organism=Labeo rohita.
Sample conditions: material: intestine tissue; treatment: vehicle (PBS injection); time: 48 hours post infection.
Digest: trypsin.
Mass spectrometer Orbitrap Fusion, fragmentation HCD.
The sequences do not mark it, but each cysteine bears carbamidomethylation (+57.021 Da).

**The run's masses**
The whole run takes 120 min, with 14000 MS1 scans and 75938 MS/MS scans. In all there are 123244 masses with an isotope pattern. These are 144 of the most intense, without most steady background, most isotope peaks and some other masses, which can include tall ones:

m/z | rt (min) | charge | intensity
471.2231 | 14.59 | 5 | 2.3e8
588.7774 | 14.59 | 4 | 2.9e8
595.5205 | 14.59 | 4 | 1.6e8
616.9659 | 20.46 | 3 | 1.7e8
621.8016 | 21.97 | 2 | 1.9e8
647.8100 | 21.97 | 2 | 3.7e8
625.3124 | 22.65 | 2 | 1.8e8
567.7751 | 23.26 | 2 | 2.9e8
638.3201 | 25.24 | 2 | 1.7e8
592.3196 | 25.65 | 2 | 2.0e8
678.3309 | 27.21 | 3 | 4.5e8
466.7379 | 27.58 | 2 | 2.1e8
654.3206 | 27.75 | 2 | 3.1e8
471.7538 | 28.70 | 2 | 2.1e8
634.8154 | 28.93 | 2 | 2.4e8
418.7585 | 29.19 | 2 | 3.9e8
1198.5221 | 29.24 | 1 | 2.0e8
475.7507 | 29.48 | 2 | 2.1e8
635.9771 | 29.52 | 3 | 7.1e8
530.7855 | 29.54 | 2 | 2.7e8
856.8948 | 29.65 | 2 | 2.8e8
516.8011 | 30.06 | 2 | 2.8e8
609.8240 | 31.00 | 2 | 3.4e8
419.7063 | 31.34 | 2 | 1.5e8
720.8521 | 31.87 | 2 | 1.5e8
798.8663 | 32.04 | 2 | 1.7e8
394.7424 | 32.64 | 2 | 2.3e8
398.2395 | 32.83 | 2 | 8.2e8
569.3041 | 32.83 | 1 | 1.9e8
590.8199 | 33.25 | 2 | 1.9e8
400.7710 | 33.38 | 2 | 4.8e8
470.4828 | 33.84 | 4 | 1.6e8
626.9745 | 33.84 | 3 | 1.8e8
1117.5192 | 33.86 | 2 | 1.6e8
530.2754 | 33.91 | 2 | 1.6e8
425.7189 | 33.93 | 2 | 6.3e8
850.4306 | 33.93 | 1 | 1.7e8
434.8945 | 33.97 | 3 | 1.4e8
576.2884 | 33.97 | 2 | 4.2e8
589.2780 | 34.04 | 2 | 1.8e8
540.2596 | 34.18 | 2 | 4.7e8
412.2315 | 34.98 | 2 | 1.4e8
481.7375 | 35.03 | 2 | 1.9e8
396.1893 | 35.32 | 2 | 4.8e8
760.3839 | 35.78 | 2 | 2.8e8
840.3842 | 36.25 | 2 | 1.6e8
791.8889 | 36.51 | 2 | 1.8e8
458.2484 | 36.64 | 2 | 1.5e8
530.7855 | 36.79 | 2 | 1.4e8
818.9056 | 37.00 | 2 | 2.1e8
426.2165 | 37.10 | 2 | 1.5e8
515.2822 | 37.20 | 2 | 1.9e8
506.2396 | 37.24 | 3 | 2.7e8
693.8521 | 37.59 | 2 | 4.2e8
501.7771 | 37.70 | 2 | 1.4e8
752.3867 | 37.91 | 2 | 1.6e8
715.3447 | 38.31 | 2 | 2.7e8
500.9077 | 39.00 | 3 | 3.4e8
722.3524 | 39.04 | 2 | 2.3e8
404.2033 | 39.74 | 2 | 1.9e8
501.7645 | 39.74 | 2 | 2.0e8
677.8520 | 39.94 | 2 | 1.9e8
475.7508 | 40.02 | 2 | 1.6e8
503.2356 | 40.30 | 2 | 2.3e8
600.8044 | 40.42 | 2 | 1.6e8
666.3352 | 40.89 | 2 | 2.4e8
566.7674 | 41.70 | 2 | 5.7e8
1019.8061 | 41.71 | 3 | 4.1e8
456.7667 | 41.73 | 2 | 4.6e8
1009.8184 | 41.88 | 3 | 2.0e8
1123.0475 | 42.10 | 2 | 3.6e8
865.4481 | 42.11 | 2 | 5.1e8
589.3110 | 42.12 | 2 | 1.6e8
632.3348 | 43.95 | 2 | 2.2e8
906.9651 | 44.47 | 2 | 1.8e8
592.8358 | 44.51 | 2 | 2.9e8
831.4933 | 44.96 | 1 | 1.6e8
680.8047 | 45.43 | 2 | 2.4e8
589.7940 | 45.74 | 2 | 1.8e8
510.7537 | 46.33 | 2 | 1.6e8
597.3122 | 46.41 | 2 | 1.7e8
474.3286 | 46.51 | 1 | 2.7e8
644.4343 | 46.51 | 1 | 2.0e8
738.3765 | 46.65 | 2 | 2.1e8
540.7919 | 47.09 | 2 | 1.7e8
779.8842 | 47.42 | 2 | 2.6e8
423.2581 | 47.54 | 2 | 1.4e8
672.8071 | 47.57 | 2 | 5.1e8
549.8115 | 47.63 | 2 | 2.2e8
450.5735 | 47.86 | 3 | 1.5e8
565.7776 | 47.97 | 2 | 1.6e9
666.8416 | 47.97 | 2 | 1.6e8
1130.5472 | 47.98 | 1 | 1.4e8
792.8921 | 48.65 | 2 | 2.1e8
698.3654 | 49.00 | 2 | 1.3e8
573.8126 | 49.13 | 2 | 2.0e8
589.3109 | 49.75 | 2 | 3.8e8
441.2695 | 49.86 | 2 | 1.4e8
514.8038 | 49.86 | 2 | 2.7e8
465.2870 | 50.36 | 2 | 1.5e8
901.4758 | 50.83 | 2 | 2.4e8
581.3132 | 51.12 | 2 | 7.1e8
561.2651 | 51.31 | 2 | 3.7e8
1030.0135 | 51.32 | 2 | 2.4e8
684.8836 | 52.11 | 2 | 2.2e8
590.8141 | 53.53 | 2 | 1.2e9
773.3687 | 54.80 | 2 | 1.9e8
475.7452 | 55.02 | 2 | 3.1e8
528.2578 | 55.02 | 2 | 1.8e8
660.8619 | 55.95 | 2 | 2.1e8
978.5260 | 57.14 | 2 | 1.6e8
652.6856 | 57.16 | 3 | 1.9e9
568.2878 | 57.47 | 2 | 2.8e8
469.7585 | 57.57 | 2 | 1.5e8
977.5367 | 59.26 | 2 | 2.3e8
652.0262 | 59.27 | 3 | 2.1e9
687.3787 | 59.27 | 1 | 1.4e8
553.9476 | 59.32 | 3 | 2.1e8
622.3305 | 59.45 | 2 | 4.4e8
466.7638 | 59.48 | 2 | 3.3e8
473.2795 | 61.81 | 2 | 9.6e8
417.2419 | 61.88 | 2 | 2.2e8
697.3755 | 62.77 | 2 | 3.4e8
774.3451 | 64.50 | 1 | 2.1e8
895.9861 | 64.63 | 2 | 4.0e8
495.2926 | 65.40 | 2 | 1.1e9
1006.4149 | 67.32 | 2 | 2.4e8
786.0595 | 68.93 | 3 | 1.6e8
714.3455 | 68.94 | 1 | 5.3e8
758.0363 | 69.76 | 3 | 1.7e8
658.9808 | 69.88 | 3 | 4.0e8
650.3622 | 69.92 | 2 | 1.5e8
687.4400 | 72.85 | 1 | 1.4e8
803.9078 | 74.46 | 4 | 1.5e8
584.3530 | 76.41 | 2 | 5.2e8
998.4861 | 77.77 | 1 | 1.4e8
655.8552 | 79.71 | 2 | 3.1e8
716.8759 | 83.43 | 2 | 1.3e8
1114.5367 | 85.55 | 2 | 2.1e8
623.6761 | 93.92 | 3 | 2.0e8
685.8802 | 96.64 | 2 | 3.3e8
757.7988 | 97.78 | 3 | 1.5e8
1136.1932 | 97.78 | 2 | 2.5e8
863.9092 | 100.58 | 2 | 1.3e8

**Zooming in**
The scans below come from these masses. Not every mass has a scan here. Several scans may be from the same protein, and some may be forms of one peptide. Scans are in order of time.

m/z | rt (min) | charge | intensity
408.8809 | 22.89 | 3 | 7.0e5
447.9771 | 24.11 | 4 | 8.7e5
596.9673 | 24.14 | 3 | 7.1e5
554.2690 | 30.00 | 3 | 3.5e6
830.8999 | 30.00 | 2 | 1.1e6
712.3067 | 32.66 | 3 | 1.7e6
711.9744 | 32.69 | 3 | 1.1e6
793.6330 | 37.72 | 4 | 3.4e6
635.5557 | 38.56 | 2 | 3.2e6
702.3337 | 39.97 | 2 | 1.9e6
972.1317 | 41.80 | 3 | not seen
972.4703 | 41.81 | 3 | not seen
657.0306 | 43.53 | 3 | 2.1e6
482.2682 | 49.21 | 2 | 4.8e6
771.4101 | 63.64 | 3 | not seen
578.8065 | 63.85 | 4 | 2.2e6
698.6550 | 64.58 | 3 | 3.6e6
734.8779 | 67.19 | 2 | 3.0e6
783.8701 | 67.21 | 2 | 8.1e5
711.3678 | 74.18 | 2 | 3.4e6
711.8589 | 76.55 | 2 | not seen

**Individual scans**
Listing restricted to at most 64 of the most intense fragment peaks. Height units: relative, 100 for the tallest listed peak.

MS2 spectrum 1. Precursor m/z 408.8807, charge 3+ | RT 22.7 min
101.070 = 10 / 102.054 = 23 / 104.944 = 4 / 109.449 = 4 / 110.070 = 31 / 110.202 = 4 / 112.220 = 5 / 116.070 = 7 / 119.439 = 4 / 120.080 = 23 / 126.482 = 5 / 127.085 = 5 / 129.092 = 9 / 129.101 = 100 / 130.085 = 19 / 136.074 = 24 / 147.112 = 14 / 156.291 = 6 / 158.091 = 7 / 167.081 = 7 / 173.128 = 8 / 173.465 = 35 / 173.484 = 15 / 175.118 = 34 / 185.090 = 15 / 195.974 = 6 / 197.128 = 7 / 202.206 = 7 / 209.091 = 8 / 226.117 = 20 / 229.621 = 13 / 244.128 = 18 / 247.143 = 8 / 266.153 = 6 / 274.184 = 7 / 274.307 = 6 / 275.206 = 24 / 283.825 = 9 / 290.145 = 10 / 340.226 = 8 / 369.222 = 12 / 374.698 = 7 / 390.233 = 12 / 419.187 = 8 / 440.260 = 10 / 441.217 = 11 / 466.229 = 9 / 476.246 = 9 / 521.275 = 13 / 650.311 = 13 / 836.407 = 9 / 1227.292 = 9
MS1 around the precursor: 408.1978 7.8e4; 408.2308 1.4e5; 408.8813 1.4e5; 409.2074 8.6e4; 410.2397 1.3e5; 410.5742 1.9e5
Peak identities: y(1) = 147.11; y(2) = 275.21; y(3) = 390.23; y(4) = 521.28; y(5) = 650.31; y(7) = 836.41; b(4) = 476.25; y(1)-H2O = 129.10; y(1)-NH3 = 130.09; b(4)-H2O++ = 229.62; immonium E = 102.05; immonium Y = 136.07
Top candidate: KYPSVEMDKK [0.99]

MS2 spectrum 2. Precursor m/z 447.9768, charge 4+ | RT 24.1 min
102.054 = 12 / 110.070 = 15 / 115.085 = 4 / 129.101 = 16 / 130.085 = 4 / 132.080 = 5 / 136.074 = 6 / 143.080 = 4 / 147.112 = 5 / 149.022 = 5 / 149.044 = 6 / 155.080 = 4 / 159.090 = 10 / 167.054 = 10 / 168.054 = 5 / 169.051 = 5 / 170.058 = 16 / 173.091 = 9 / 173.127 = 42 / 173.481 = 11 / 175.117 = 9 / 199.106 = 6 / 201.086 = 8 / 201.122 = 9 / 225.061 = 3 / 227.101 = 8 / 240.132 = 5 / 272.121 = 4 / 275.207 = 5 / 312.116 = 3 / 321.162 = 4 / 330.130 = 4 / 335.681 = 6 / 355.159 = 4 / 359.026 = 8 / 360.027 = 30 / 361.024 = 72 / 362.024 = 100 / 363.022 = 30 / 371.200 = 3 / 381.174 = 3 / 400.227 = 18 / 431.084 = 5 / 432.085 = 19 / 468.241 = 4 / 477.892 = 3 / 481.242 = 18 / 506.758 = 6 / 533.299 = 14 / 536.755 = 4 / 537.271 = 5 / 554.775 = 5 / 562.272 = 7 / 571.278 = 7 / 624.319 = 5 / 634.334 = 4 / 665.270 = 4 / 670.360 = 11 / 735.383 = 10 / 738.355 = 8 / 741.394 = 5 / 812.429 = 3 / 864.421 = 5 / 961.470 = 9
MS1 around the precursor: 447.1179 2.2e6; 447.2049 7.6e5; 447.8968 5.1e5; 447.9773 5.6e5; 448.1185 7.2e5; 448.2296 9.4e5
Peak identities: y(1) = 147.11; y(2) = 275.21; y(4) = 533.30; y(5) = 634.33; y(6) = 735.38; y(7) = 864.42; y(8) = 961.47; y(8)++ = 481.24; y(8)+++ = 321.16; y(1)-H2O = 129.10; y(1)-NH3 = 130.09; y(9)-H2O++ = 536.76; b(2)-H2O = 240.13; b(3)-H2O = 355.16; b(4)-H2O = 468.24; a(1) = 102.05
Top candidate: EKDLAAAEPETTEEKK [0.90]

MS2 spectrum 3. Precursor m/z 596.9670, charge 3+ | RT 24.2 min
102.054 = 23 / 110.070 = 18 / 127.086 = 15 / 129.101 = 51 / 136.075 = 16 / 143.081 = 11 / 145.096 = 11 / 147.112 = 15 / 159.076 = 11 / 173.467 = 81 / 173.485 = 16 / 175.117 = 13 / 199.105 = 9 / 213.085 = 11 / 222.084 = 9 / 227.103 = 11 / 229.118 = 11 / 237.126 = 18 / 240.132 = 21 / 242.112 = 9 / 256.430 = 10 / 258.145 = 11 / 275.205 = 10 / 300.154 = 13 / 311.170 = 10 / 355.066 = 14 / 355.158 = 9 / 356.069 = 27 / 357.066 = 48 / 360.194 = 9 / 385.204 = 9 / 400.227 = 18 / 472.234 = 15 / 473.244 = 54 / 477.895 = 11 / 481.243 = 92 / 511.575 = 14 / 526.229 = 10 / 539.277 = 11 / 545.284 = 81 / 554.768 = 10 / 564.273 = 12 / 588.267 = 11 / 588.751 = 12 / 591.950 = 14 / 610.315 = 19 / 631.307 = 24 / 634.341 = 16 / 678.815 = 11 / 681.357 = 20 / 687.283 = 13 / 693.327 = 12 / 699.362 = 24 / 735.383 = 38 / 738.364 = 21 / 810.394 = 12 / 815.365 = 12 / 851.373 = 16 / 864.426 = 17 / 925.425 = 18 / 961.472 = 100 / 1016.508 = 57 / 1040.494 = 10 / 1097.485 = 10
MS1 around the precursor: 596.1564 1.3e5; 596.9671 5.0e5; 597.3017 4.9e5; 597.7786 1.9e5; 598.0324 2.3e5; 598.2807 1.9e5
Same neutral mass as scan 2, at another charge and at about the same time. The peaks in common include that scan's y(1), y(2), y(5), y(6), y(7), y(8) and y(8)++.
Peak identities: y(1) = 147.11; y(2) = 275.21; y(5) = 634.34; y(6) = 735.38; y(7) = 864.43; y(8) = 961.47; y(8)++ = 481.24; b(2) = 258.15; b(7) = 699.36; b(13)++ = 693.33; y(1)-H2O = 129.10; y(8)-H2O++ = 472.23; b(2)-H2O = 240.13; b(3)-H2O = 355.16; b(5)-H2O = 539.28; b(6)-H2O = 610.32; b(7)-H2O = 681.36; b(8)-H2O = 810.39; a(1) = 102.05; int. DLA = 300.15; int. PETTEE = 687.28
Top candidate: EKDLAAAEPETTEEKK [0.99]

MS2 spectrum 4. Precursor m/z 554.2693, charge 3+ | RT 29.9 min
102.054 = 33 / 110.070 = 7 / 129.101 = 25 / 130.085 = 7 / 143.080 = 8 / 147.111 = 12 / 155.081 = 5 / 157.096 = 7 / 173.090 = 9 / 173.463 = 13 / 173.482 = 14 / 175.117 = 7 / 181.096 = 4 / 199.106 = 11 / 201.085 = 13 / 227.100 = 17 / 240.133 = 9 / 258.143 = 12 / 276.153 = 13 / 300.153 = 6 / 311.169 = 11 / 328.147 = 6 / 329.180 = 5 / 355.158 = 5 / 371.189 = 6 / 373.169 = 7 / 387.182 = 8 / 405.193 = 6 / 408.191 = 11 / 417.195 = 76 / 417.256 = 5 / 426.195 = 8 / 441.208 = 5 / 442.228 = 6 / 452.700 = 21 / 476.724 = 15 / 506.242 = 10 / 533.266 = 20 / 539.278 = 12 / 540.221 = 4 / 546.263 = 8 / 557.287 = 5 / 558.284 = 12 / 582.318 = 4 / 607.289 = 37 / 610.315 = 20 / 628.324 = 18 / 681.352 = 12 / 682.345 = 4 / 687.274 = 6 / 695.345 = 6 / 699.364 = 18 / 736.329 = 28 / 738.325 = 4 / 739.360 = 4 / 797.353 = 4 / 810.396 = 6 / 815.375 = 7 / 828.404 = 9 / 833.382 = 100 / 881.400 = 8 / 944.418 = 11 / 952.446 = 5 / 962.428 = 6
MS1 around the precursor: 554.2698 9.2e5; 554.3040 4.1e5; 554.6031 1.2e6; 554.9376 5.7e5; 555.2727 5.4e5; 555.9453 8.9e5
Relative to scan 2, the neutral mass is about 128.09 Da lighter. Recurring here: scan 2's y(1). Shifted by that mass, divided by the ion's charge: scan 2's y(5) to 506.24 (y(4) here), y(6) to 607.29 (y(5) here), y(7) to 736.33 (y(6) here), y(8) to 833.38 (y(7) here), y(8)++ to 417.20 (y(7)++ here).
Peak identities: y(1) = 147.11; y(2) = 276.15; y(3) = 405.19; y(4) = 506.24; y(5) = 607.29; y(6) = 736.33; y(7) = 833.38; y(7)++ = 417.20; y(8) = 962.43; b(2) = 258.14; b(3) = 373.17; b(5) = 557.29; b(6) = 628.32; b(7) = 699.36; b(8) = 828.40; y(1)-H2O = 129.10; y(1)-NH3 = 130.09; y(3)-H2O = 387.18; y(7)-H2O = 815.38; y(7)-H2O++ = 408.19; y(8)-H2O = 944.42; b(2)-H2O = 240.13; b(3)-H2O = 355.16; b(5)-H2O = 539.28; b(6)-H2O = 610.32; b(7)-H2O = 681.35; b(8)-H2O = 810.40; a(1) = 102.05; int. AA = 143.08; int. AE-CO = 173.09; int. EP-CO = 199.11; int. AE = 201.09; int. EP = 227.10; int. DLA = 300.15; int. PET = 328.15; int. DLAA = 371.19; int. PETTEE = 687.27
Top candidate: EKDLAAAEPETTEEK [0.99]

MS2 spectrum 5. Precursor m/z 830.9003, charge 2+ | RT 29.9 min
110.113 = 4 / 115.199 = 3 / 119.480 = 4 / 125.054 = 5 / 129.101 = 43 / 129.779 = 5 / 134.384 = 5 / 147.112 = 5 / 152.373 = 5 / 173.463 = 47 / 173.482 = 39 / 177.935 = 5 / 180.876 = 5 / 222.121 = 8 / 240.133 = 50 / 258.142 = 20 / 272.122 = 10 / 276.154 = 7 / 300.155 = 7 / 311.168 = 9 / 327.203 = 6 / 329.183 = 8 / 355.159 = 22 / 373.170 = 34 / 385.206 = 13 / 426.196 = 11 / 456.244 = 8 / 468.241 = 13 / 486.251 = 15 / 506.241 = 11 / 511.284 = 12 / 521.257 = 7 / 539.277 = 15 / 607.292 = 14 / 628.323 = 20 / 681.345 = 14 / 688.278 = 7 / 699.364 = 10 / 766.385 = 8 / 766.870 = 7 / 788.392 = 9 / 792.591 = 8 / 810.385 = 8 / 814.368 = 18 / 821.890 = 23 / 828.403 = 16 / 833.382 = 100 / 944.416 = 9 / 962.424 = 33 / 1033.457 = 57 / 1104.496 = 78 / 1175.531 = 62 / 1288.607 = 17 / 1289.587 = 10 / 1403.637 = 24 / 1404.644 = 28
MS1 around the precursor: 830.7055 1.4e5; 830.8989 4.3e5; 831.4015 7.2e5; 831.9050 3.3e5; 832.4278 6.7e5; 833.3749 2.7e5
Same neutral mass as scan 4, in a different charge state and at about the same time. Shared peaks include that scan's b(7), b(8), y(1), y(2), y(4), y(5), y(7) and y(8).
Peak identities: y(1) = 147.11; y(2) = 276.15; y(4) = 506.24; y(5) = 607.29; y(7) = 833.38; y(8) = 962.42; y(9) = 1033.46; y(10) = 1104.50; y(11) = 1175.53; y(12) = 1288.61; y(13) = 1403.64; b(2) = 258.14; b(3) = 373.17; b(4) = 486.25; b(6) = 628.32; b(7) = 699.36; b(8) = 828.40; y(1)-H2O = 129.10; y(8)-H2O = 944.42; b(2)-H2O = 240.13; b(3)-H2O = 355.16; b(4)-H2O = 468.24; b(5)-H2O = 539.28; b(7)-H2O = 681.35; b(8)-H2O = 810.39; p-H2O++ = 821.89; int. AAE = 272.12; int. DLA = 300.16; y(13) isotope = 1404.64
Top candidate: EKDLAAAEPETTEEK [0.99]

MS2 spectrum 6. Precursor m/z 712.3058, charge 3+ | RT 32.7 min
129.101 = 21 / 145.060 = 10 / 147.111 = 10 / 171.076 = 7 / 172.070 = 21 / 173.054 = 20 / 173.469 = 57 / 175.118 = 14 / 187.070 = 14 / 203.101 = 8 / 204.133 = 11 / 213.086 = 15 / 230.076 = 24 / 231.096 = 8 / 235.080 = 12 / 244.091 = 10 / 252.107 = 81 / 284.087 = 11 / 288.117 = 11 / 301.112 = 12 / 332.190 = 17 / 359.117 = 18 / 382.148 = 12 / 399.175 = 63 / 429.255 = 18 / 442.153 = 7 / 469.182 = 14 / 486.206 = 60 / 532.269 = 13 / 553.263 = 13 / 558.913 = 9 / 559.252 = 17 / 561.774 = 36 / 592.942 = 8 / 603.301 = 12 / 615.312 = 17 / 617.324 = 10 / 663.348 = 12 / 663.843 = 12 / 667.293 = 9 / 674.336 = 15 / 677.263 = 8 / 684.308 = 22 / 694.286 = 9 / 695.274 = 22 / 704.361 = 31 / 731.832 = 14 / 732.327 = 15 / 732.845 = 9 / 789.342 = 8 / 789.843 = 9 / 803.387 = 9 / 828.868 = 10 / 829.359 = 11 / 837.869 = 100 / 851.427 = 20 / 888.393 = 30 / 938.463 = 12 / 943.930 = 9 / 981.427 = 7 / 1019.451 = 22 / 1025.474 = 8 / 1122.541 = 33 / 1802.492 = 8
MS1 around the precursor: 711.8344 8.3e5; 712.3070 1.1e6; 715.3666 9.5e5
Peak identities: y(1) = 147.11; y(2) = 204.13; y(3) = 332.19; y(5) = 532.27; y(6) = 603.30; y(7) = 674.34; y(8) = 803.39; y(10) = 1019.45; y(14)++ = 731.83; y(15)++ = 789.34; y(16)++ = 837.87; y(17)++ = 888.39; y(19)++ = 981.43; b(2) = 173.05; b(3) = 230.08; b(4) = 359.12; y(1)-H2O = 129.10; y(16)-H2O++ = 828.87; y(16)-NH3++ = 829.36; b(5)-H2O = 442.15; a(2) = 145.06; int. GGE = 244.09; int. GET = 288.12; y(15)++ isotope = 789.84
Top candidate: DGGETPDEGEKSEEAAAEQGK via the M+1 peak [0.99]

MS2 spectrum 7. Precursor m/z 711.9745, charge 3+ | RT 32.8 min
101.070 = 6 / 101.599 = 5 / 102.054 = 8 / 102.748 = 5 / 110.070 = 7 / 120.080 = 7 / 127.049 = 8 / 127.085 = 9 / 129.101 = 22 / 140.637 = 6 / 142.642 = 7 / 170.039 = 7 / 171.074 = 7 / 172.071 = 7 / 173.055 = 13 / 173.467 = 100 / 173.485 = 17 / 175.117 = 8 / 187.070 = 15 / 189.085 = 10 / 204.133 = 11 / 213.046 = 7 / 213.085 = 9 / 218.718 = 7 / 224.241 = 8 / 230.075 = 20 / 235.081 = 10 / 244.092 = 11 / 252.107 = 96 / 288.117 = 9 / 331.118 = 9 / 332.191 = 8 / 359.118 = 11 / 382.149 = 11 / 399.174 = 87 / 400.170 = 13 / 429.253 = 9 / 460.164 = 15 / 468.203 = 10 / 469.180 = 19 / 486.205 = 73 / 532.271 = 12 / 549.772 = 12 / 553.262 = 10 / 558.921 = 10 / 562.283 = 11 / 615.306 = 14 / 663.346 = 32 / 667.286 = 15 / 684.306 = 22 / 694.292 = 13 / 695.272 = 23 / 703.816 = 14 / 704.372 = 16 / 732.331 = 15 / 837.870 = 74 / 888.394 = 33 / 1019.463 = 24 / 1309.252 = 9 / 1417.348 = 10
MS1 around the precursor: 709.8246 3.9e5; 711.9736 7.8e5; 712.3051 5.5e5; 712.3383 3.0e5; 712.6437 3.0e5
Peak identities: y(2) = 204.13; y(3) = 332.19; y(5) = 532.27; y(10) = 1019.46; y(16)++ = 837.87; y(17)++ = 888.39; b(2) = 173.06; b(3) = 230.08; b(4) = 359.12; b(5) = 460.16; y(1)-H2O = 129.10; int. GGE = 244.09; int. GET = 288.12; immonium Q = 101.07; immonium E = 102.05
Top candidate: DGGETPDEGEKSEEAAAEQGK [0.90]

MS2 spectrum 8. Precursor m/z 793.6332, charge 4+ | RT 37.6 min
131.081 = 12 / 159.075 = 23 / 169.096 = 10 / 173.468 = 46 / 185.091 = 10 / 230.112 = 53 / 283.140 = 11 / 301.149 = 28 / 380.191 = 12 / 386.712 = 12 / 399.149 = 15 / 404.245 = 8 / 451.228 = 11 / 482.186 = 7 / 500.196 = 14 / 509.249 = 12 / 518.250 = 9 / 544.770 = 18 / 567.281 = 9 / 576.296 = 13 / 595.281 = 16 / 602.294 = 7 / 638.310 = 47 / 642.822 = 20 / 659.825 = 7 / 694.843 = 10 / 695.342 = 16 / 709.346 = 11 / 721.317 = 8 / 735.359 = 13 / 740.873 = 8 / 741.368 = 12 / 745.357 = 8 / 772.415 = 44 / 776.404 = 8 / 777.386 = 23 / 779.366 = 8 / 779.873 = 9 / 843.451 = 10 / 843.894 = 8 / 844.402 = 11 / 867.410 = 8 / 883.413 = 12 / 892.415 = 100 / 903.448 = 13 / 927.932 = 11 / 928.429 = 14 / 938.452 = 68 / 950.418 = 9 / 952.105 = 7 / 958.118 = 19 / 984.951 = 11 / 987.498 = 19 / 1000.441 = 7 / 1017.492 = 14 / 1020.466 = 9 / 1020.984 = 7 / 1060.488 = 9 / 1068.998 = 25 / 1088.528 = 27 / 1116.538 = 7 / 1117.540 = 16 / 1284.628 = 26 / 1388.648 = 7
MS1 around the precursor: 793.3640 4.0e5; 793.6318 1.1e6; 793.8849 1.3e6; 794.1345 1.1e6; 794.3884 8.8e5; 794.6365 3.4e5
Peak identities: y(3) = 404.25; y(5) = 576.30; y(7) = 772.42; y(7)++ = 386.71; y(8) = 843.45; y(10) = 987.50; y(11) = 1116.54; y(13) = 1284.63; y(13)++ = 642.82; y(16)++ = 779.37; y(17)++ = 843.89; y(18)++ = 892.42; y(18)+++ = 595.28; y(19)++ = 927.93; y(20)++ = 984.95; y(21)++ = 1020.47; y(22)++ = 1069.00; y(23)++ = 1117.54; y(23)+++ = 745.36; b(2) = 159.08; b(3) = 230.11; b(4) = 301.15; b(9) = 867.41; b(10) = 938.45; b(11)++ = 518.25; b(13)++ = 602.29; b(15) = 1388.65; b(15)++ = 694.84; y(18)-H2O++ = 883.41; y(22)-NH3++ = 1060.49; b(4)-H2O = 283.14; b(5)-H2O = 380.19; b(8)-NH3 = 735.36; b(11)-H2O = 1017.49; b(11)-H2O++ = 509.25; a(2) = 131.08; int. AP = 169.10; int. PEGD = 399.15; int. PPANA = 451.23; int. PEGDT = 500.20; int. PPKEDA = 638.31; b(15)++ isotope = 695.34; y(16)++ isotope = 779.87; y(17)++ isotope = 844.40; y(19)++ isotope = 928.43
Top candidate: SAAAPPKEDAPPANAPEGDTPAEGSAPVGDKEK [0.99]

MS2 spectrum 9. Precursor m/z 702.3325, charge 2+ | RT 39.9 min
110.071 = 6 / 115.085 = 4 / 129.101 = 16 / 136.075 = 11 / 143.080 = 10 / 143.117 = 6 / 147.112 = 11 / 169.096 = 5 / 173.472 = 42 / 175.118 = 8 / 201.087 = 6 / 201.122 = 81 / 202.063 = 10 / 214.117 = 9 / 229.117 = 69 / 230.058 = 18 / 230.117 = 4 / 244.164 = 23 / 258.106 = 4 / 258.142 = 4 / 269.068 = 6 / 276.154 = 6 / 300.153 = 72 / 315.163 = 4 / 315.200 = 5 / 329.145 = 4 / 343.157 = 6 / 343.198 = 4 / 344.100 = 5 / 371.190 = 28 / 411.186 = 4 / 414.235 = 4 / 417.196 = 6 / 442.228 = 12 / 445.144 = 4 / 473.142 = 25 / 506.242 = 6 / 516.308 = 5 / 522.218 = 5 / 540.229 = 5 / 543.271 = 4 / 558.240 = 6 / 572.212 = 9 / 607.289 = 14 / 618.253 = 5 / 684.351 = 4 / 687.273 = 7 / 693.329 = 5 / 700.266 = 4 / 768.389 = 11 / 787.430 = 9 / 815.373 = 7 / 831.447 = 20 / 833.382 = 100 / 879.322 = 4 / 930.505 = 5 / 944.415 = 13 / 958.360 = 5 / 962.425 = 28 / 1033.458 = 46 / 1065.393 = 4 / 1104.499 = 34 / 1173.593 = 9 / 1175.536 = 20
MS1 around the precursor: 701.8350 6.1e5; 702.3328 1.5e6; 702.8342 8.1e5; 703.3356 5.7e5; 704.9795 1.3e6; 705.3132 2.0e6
Relative to scan 5, the neutral mass is about 257.14 Da lighter. Recurring here: that scan's y(2), y(4), y(5), y(7), y(8), y(9), y(10) and y(11). Shifted by that mass: scan 5's b(4) to 229.12 (b(2) here), b(6) to 371.19 (b(4) here), b(7) to 442.23 (b(5) here).
Peak identities: y(1) = 147.11; y(2) = 276.15; y(4) = 506.24; y(5) = 607.29; y(7) = 833.38; y(7)++ = 417.20; y(8) = 962.43; y(9) = 1033.46; y(10) = 1104.50; y(11) = 1175.54; b(2) = 229.12; b(3) = 300.15; b(4) = 371.19; b(5) = 442.23; y(1)-H2O = 129.10; y(2)-H2O = 258.14; y(7)-H2O = 815.37; y(8)-H2O = 944.42; a(2) = 201.12; a(4) = 343.20; a(5) = 414.24; int. AA-CO = 115.09; int. AA = 143.08; int. AE = 201.09; int. AAA = 214.12; int. AAAE = 343.16; int. PETTE = 558.24
Top candidate: DLAAAEPETTEEK [0.99]

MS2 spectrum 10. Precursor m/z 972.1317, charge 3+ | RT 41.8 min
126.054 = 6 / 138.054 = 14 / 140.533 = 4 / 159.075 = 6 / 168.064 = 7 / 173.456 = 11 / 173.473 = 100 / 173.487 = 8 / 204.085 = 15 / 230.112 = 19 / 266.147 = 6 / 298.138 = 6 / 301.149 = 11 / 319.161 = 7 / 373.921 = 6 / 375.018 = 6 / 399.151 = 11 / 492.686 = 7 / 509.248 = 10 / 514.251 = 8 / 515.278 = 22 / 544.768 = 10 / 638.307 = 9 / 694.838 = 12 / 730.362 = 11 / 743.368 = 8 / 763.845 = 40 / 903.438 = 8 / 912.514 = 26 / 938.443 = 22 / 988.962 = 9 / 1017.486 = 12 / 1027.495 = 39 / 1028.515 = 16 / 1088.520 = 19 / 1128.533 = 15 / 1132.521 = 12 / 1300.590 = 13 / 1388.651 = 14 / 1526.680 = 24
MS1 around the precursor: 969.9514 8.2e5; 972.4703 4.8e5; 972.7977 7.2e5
Against scan 8, the neutral mass is about 257.13 Da lighter. The peaks in common include that scan's b(2), b(3), b(4), b(10), b(15) and b(15)++. Moved by the same mass, divided by the ion's charge: scan 8's y(5) to 319.16 (y(3) here), y(7) to 515.28 (y(5) here), y(10) to 730.36 (y(8) here), y(13) to 1027.50 (y(11) here), y(13)++ to 514.25 (y(11)++ here).
Peak identities: y(3) = 319.16; y(5) = 515.28; y(8) = 730.36; y(11) = 1027.50; y(11)++ = 514.25; y(12) = 1128.53; y(14) = 1300.59; y(16) = 1526.68; y(16)++ = 763.85; y(21)++ = 988.96; b(2) = 159.08; b(3) = 230.11; b(4) = 301.15; b(10) = 938.44; b(15) = 1388.65; b(15)++ = 694.84; b(16)++ = 743.37; b(11)-H2O = 1017.49; b(11)-H2O++ = 509.25; int. APP = 266.15; int. APE = 298.14; int. PPKEDA = 638.31
Top candidate: SAAAPPKEDAPPANAPEGDTPAEGSAPVGDK [0.90]

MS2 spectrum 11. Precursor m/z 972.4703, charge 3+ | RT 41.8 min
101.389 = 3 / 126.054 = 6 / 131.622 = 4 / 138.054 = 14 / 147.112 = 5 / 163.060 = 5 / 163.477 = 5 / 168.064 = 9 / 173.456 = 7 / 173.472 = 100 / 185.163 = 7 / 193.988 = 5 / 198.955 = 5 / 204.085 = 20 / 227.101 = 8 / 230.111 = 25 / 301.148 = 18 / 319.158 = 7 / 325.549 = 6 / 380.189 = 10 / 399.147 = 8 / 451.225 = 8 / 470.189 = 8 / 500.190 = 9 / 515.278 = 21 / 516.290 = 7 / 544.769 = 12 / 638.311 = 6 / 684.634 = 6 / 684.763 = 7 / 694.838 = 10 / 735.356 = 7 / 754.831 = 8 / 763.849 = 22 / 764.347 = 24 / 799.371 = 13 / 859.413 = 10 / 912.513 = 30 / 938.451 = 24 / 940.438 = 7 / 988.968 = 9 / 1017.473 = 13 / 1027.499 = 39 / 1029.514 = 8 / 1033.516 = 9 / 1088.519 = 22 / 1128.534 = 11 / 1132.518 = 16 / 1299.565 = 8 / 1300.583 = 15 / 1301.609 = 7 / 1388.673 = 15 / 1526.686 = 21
Peak identities: y(1) = 147.11; y(3) = 319.16; y(5) = 515.28; y(9) = 859.41; y(11) = 1027.50; y(12) = 1128.53; y(14) = 1300.58; y(16) = 1526.69; y(16)++ = 763.85; y(17)++ = 799.37; y(20)++ = 940.44; y(21)++ = 988.97; b(3) = 230.11; b(4) = 301.15; b(10) = 938.45; b(15) = 1388.67; b(15)++ = 694.84; y(16)-H2O++ = 754.83; b(5)-H2O = 380.19; b(8)-NH3 = 735.36; int. PE = 227.10; int. PEGD = 399.15; int. PPANA = 451.23; int. PPKEDA = 638.31; y(16)++ isotope = 764.35
Top candidate: SAAAPPKEDAPPANAPEGDTPAEGSAPVGDK via the M+1 peak [0.90]

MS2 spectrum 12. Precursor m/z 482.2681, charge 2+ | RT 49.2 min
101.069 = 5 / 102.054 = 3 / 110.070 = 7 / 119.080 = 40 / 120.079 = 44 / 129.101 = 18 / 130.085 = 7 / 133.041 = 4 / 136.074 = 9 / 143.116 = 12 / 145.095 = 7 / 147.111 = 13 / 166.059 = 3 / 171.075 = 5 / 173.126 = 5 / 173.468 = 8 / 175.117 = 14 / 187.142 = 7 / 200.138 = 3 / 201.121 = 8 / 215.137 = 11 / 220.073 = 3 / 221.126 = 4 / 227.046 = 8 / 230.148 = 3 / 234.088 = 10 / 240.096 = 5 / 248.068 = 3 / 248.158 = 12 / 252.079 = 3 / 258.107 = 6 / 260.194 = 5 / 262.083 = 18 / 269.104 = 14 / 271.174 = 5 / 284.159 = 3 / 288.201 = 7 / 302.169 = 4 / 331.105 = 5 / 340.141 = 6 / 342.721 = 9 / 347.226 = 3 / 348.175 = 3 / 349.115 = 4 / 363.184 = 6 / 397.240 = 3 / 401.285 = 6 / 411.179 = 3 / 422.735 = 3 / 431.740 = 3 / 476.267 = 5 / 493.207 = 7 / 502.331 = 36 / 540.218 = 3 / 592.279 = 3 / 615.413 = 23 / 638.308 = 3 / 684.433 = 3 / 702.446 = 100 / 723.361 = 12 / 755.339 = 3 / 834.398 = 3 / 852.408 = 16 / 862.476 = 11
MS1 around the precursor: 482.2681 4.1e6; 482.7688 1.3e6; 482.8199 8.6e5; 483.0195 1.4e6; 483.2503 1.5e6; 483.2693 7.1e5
Peak identities: y(1) = 175.12; y(2) = 288.20; y(3) = 401.29; y(4) = 502.33; y(5) = 615.41; y(6) = 702.45; y(7) = 862.48; y(7)++ = 431.74; b(2) = 262.08; b(3) = 349.12; y(2)-NH3 = 271.17; y(6)-H2O = 684.43; y(6)-H2O++ = 342.72; y(7)-H2O++ = 422.74; b(3)-H2O = 331.11; a(2) = 234.09; int. SI-CO = 173.13; int. IT-CO = 187.14; int. SI = 201.12; int. IT = 215.14; int. CS-CO = 220.07; int. CS = 248.07; int. SIT-H2O = 284.16; int. SIT = 302.17; immonium C(cam) = 133.04
Top candidate: TCSITILR [0.99]

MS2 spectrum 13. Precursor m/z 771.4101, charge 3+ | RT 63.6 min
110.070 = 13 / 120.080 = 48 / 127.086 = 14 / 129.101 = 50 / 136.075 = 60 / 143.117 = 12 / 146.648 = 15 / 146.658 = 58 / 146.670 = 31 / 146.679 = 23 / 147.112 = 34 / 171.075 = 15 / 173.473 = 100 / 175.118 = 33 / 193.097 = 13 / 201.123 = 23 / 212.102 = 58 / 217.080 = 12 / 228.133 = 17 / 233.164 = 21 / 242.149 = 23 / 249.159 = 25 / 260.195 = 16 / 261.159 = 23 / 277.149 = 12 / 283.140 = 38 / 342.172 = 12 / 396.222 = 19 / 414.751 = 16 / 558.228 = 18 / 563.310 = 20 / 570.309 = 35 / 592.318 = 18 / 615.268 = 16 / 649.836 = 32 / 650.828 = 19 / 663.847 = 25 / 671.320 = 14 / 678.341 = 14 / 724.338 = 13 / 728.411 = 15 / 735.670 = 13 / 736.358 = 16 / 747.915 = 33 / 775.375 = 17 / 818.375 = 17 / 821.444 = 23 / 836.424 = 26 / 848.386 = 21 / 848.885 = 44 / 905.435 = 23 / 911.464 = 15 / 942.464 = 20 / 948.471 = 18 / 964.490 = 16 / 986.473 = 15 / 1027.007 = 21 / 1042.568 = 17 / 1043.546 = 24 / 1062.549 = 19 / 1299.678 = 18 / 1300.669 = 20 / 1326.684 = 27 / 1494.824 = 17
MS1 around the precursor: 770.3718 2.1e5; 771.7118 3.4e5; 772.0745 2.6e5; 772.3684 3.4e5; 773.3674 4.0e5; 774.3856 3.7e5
Peak identities: y(1) = 147.11; y(2) = 260.20; y(7)++ = 414.75; y(13) = 1494.82; y(13)++ = 747.92; y(14)++ = 821.44; b(2) = 277.15; b(5) = 671.32; b(6) = 818.38; b(17)++ = 1027.01; y(1)-H2O = 129.10; y(10)-NH3++ = 570.31; a(2) = 249.16; immonium H = 110.07; immonium F = 120.08; immonium Y = 136.08
Top candidate: YLEQHFPQLNVDSRPEVLK [0.90]

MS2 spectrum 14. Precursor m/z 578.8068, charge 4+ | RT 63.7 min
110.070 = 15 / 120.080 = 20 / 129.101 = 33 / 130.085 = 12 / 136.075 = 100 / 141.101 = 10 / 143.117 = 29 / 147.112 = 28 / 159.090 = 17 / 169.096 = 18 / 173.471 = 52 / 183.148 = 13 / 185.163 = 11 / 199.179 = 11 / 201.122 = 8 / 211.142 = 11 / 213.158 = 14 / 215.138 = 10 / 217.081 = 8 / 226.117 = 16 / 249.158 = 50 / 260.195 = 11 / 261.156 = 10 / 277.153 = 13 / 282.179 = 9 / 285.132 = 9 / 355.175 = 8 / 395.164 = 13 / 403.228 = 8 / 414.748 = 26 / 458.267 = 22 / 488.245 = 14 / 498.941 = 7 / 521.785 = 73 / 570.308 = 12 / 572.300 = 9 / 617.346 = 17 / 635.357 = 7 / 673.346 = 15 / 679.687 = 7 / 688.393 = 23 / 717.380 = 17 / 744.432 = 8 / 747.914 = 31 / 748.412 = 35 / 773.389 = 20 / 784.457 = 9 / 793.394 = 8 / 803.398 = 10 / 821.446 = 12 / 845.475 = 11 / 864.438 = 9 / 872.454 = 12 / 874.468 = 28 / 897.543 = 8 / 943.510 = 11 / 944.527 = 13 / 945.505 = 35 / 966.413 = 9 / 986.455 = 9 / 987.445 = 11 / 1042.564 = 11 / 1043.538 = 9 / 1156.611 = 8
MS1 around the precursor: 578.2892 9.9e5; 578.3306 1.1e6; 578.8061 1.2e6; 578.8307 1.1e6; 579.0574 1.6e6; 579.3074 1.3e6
The same neutral mass as scan 13, at another charge and at about the same time. Recurring here: that scan's b(2), y(1), y(2), y(7)++, y(13)++ and y(14)++.
Peak identities: y(1) = 147.11; y(2) = 260.20; y(7)++ = 414.75; y(8) = 943.51; y(10) = 1156.61; y(11)++ = 635.36; y(13)++ = 747.91; y(13)+++ = 498.94; y(14)++ = 821.45; b(2) = 277.15; y(1)-H2O = 129.10; y(1)-NH3 = 130.09; y(10)-NH3++ = 570.31; a(2) = 249.16; int. EQH = 395.16; immonium H = 110.07; immonium F = 120.08; immonium Y = 136.08; y(13)++ isotope = 748.41
Top candidate: YLEQHFPQLNVDSRPEVLK [0.99]
Probable co-eluting peptide: IPAWATIAANK, charge 2, m/z 578.33; its peaks: b(2) = 211.14; y(2) = 261.16; b(3) = 282.18; y(4) = 403.23; y(7) = 688.39; y(8) = 874.47; y(9) = 945.51; y(10) = 1042.56

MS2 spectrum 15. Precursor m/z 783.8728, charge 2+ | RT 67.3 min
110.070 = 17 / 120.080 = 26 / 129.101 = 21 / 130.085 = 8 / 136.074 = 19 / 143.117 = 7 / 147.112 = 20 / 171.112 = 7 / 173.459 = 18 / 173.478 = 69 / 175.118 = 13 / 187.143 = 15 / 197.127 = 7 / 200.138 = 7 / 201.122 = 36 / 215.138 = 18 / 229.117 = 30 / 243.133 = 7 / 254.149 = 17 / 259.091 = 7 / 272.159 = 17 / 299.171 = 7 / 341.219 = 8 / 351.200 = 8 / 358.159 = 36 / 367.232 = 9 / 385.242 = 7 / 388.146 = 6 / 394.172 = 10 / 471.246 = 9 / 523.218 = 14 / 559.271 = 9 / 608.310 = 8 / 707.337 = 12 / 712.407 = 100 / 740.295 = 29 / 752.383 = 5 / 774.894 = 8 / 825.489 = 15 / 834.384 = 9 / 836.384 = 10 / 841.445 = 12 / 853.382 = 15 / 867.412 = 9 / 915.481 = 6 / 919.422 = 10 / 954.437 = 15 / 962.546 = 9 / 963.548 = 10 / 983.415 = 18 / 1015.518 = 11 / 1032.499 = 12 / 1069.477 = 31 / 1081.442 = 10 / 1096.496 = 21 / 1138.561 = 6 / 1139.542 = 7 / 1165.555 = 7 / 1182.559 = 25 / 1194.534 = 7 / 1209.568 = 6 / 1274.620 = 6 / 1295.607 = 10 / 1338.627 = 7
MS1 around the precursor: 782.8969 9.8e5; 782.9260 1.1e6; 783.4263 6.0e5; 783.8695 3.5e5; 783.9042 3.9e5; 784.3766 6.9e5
Peak identities: y(1) = 147.11; y(3) = 394.17; y(4) = 523.22; y(6) = 707.34; y(7) = 836.38; y(8) = 983.42; y(9) = 1096.50; y(10) = 1209.57; y(11) = 1338.63; b(2) = 229.12; b(3) = 358.16; b(4) = 471.25; y(1)-H2O = 129.10; y(1)-NH3 = 130.09; y(9)-CH4SO = 1032.50; y(11)-CH4SO = 1274.62; a(2) = 201.12
Top candidate: VEEIIM[Oxidation]EAIESCK [0.99]

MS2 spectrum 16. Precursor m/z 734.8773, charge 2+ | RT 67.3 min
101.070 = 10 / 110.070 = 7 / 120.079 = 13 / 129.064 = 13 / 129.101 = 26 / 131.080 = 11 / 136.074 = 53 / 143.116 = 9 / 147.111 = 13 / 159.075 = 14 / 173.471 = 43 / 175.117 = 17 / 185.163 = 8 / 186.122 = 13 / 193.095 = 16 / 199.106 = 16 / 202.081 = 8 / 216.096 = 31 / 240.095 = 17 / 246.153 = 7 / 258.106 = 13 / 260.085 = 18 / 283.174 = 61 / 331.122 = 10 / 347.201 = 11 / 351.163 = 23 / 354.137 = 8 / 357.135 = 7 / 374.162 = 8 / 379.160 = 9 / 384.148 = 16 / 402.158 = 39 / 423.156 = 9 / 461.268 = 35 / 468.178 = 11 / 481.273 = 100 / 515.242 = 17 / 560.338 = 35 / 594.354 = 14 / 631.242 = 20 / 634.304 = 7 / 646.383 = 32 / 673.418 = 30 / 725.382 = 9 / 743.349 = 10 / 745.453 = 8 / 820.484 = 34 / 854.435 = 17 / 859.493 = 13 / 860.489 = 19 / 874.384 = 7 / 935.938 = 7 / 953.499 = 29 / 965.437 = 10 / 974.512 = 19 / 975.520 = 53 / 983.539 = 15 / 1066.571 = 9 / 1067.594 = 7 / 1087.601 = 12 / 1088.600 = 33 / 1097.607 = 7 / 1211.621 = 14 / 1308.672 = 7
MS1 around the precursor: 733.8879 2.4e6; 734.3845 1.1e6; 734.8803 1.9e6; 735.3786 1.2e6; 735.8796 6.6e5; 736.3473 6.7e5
Peak identities: y(1) = 147.11; y(4) = 461.27; y(5) = 560.34; y(6) = 673.42; y(7) = 820.48; y(8) = 983.54; y(9) = 1097.61; y(10) = 1211.62; b(2) = 258.11; y(1)-H2O = 129.10; b(2)-H2O = 240.10; b(3)-H2O = 354.14; b(4)-H2O = 468.18; b(5)-H2O = 631.24; immonium Q = 101.07; immonium F = 120.08; immonium Y = 136.07
Top candidate: EQNNYFIVSNLK [0.99]

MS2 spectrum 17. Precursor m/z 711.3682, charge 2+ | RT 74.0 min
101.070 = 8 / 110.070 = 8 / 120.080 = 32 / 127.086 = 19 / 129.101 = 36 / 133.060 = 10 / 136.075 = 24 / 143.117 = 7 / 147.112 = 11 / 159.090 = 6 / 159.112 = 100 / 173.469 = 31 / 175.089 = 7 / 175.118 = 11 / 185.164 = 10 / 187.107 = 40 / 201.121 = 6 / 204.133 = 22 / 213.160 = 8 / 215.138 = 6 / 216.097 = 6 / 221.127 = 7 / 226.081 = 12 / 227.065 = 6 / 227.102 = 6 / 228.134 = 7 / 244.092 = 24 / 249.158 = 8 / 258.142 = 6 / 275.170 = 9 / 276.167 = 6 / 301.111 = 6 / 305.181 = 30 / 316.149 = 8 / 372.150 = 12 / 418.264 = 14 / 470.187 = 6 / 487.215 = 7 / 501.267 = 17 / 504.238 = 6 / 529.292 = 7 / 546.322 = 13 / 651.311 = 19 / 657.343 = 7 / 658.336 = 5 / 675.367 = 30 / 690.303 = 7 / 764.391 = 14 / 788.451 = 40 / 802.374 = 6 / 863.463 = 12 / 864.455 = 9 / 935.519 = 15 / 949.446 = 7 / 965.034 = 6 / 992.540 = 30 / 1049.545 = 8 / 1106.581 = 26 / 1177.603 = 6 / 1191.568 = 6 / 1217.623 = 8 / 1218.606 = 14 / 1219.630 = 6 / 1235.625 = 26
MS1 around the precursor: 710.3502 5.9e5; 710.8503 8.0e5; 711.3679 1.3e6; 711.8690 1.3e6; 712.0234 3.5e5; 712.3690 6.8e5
Peak identities: y(1) = 147.11; y(2) = 204.13; y(3) = 305.18; y(4) = 418.26; y(5) = 546.32; y(6) = 675.37; y(7) = 788.45; y(8) = 935.52; y(9) = 992.54; y(10) = 1106.58; y(11) = 1235.63; b(2) = 187.11; b(3) = 316.15; b(5) = 487.22; b(11) = 1218.61; y(1)-H2O = 129.10; y(5)-NH3 = 529.29; y(6)-NH3 = 658.34; y(11)-H2O = 1217.62; b(5)-NH3 = 470.19; a(2) = 159.11; int. IT = 215.14; int. EN-CO = 216.10; int. EN-H2O = 226.08; int. EN = 244.09; int. ENG = 301.11; immonium Q = 101.07; immonium F = 120.08
Top candidate: SVENGFLEQITGK [0.99]

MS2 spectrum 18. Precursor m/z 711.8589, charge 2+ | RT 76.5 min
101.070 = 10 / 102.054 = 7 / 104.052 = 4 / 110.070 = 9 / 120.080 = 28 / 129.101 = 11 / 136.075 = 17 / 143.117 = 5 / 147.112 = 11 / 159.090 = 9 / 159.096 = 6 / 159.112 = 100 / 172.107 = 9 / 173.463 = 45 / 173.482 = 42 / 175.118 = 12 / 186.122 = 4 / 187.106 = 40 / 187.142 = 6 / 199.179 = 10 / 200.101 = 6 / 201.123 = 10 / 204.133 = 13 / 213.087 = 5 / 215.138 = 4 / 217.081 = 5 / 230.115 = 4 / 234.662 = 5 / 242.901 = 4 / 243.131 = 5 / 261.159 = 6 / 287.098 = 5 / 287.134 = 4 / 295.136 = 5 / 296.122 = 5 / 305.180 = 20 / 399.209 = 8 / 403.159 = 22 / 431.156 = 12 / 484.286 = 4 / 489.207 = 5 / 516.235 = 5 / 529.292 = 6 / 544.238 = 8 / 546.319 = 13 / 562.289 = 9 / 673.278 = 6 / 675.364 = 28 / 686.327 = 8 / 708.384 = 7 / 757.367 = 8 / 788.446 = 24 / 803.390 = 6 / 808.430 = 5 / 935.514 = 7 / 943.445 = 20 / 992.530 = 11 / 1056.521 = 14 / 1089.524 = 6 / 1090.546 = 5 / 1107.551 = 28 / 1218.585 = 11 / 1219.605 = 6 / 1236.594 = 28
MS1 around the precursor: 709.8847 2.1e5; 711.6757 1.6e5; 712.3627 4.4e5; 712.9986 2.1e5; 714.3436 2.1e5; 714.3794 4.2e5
Relative to scan 17, the neutral mass is about 0.98 Da heavier. Shared peaks include that scan's y(1), y(2), y(3), y(5), y(6), y(7), y(8) and y(9). Moved by the same mass: scan 17's y(10) to 1107.55, y(11) to 1236.59.
Peak identities: y(1) = 147.11; y(2) = 204.13; y(3) = 305.18; y(5) = 546.32; y(6) = 675.36; y(7) = 788.45; y(8) = 935.51; y(9) = 992.53; y(10) = 1107.55; y(11) = 1236.59; b(2) = 187.11; y(1)-H2O = 129.10; y(2)-H2O = 186.12; y(5)-NH3 = 529.29; y(10)-NH3 = 1090.55; y(11)-H2O = 1218.59; a(2) = 159.11; int. IT-CO = 187.14; int. IT = 215.14; int. LE = 243.13; int. FL = 261.16; immonium Q = 101.07; immonium E = 102.05; immonium F = 120.08
Top candidate: SVEN[Deamidated]GFLEQITGK [0.99]

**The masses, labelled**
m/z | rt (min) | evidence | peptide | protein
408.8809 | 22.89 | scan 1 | KYPSVEMDKK | Heterochromatin protein 1-binding protein 3 (A0ABQ8M830)
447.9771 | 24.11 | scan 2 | EKDLAAAEPETTEEKK | Heterochromatin protein 1-binding protein 3 (A0ABQ8M830)
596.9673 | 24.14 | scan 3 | EKDLAAAEPETTEEKK | Heterochromatin protein 1-binding protein 3 (A0ABQ8M830)
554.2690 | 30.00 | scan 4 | EKDLAAAEPETTEEK | Heterochromatin protein 1-binding protein 3 (A0ABQ8M830)
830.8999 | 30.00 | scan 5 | EKDLAAAEPETTEEK | Heterochromatin protein 1-binding protein 3 (A0ABQ8M830)
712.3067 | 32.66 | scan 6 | DGGETPDEGEKSEEAAAEQGK via the M+1 peak | Heterochromatin protein 1-binding protein 3 (A0ABQ8M830)
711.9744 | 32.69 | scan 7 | DGGETPDEGEKSEEAAAEQGK | Heterochromatin protein 1-binding protein 3 (A0ABQ8M830)
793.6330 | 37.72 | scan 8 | SAAAPPKEDAPPANAPEGDTPAEGSAPVGDKEK | Heterochromatin protein 1-binding protein 3 (A0ABQ8M830)
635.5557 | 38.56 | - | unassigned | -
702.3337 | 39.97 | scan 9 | DLAAAEPETTEEK | Heterochromatin protein 1-binding protein 3 (A0ABQ8M830)
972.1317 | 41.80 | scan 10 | SAAAPPKEDAPPANAPEGDTPAEGSAPVGDK | Heterochromatin protein 1-binding protein 3 (A0ABQ8M830)
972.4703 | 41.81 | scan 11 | SAAAPPKEDAPPANAPEGDTPAEGSAPVGDK via the M+1 peak | Heterochromatin protein 1-binding protein 3 (A0ABQ8M830)
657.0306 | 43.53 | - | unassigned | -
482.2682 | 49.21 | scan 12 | TCSITILR | Heterochromatin protein 1-binding protein 3 (A0ABQ8M830)
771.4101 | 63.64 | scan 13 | YLEQHFPQLNVDSRPEVLK | Heterochromatin protein 1-binding protein 3 (A0ABQ8M830)
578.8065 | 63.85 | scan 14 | YLEQHFPQLNVDSRPEVLK | Heterochromatin protein 1-binding protein 3 (A0ABQ8M830)
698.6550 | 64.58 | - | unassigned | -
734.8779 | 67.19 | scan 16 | EQNNYFIVSNLK | Heterochromatin protein 1-binding protein 3 (A0ABQ8M830)
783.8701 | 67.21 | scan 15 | VEEIIM[Oxidation]EAIESCK | Heterochromatin protein 1-binding protein 3 (A0ABQ8M830)
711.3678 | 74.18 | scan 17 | SVENGFLEQITGK | Heterochromatin protein 1-binding protein 3 (A0ABQ8M830)
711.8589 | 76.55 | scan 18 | SVEN[Deamidated]GFLEQITGK | Heterochromatin protein 1-binding protein 3 (A0ABQ8M830)

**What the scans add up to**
- Scans 1, 2, 3, 4, 5, 6, 7, 8, 9, 10, 11, 12, 13, 14, 15, 16, 17 and 18: 12 peptides of Heterochromatin protein 1-binding protein 3 (H4Q32_023217, A0ABQ8M830). These scans cover residues 43-91, 109-129, 177-189, 206-215, 286-304, 310-322, 360-367 and 376-387 of its 574 residues.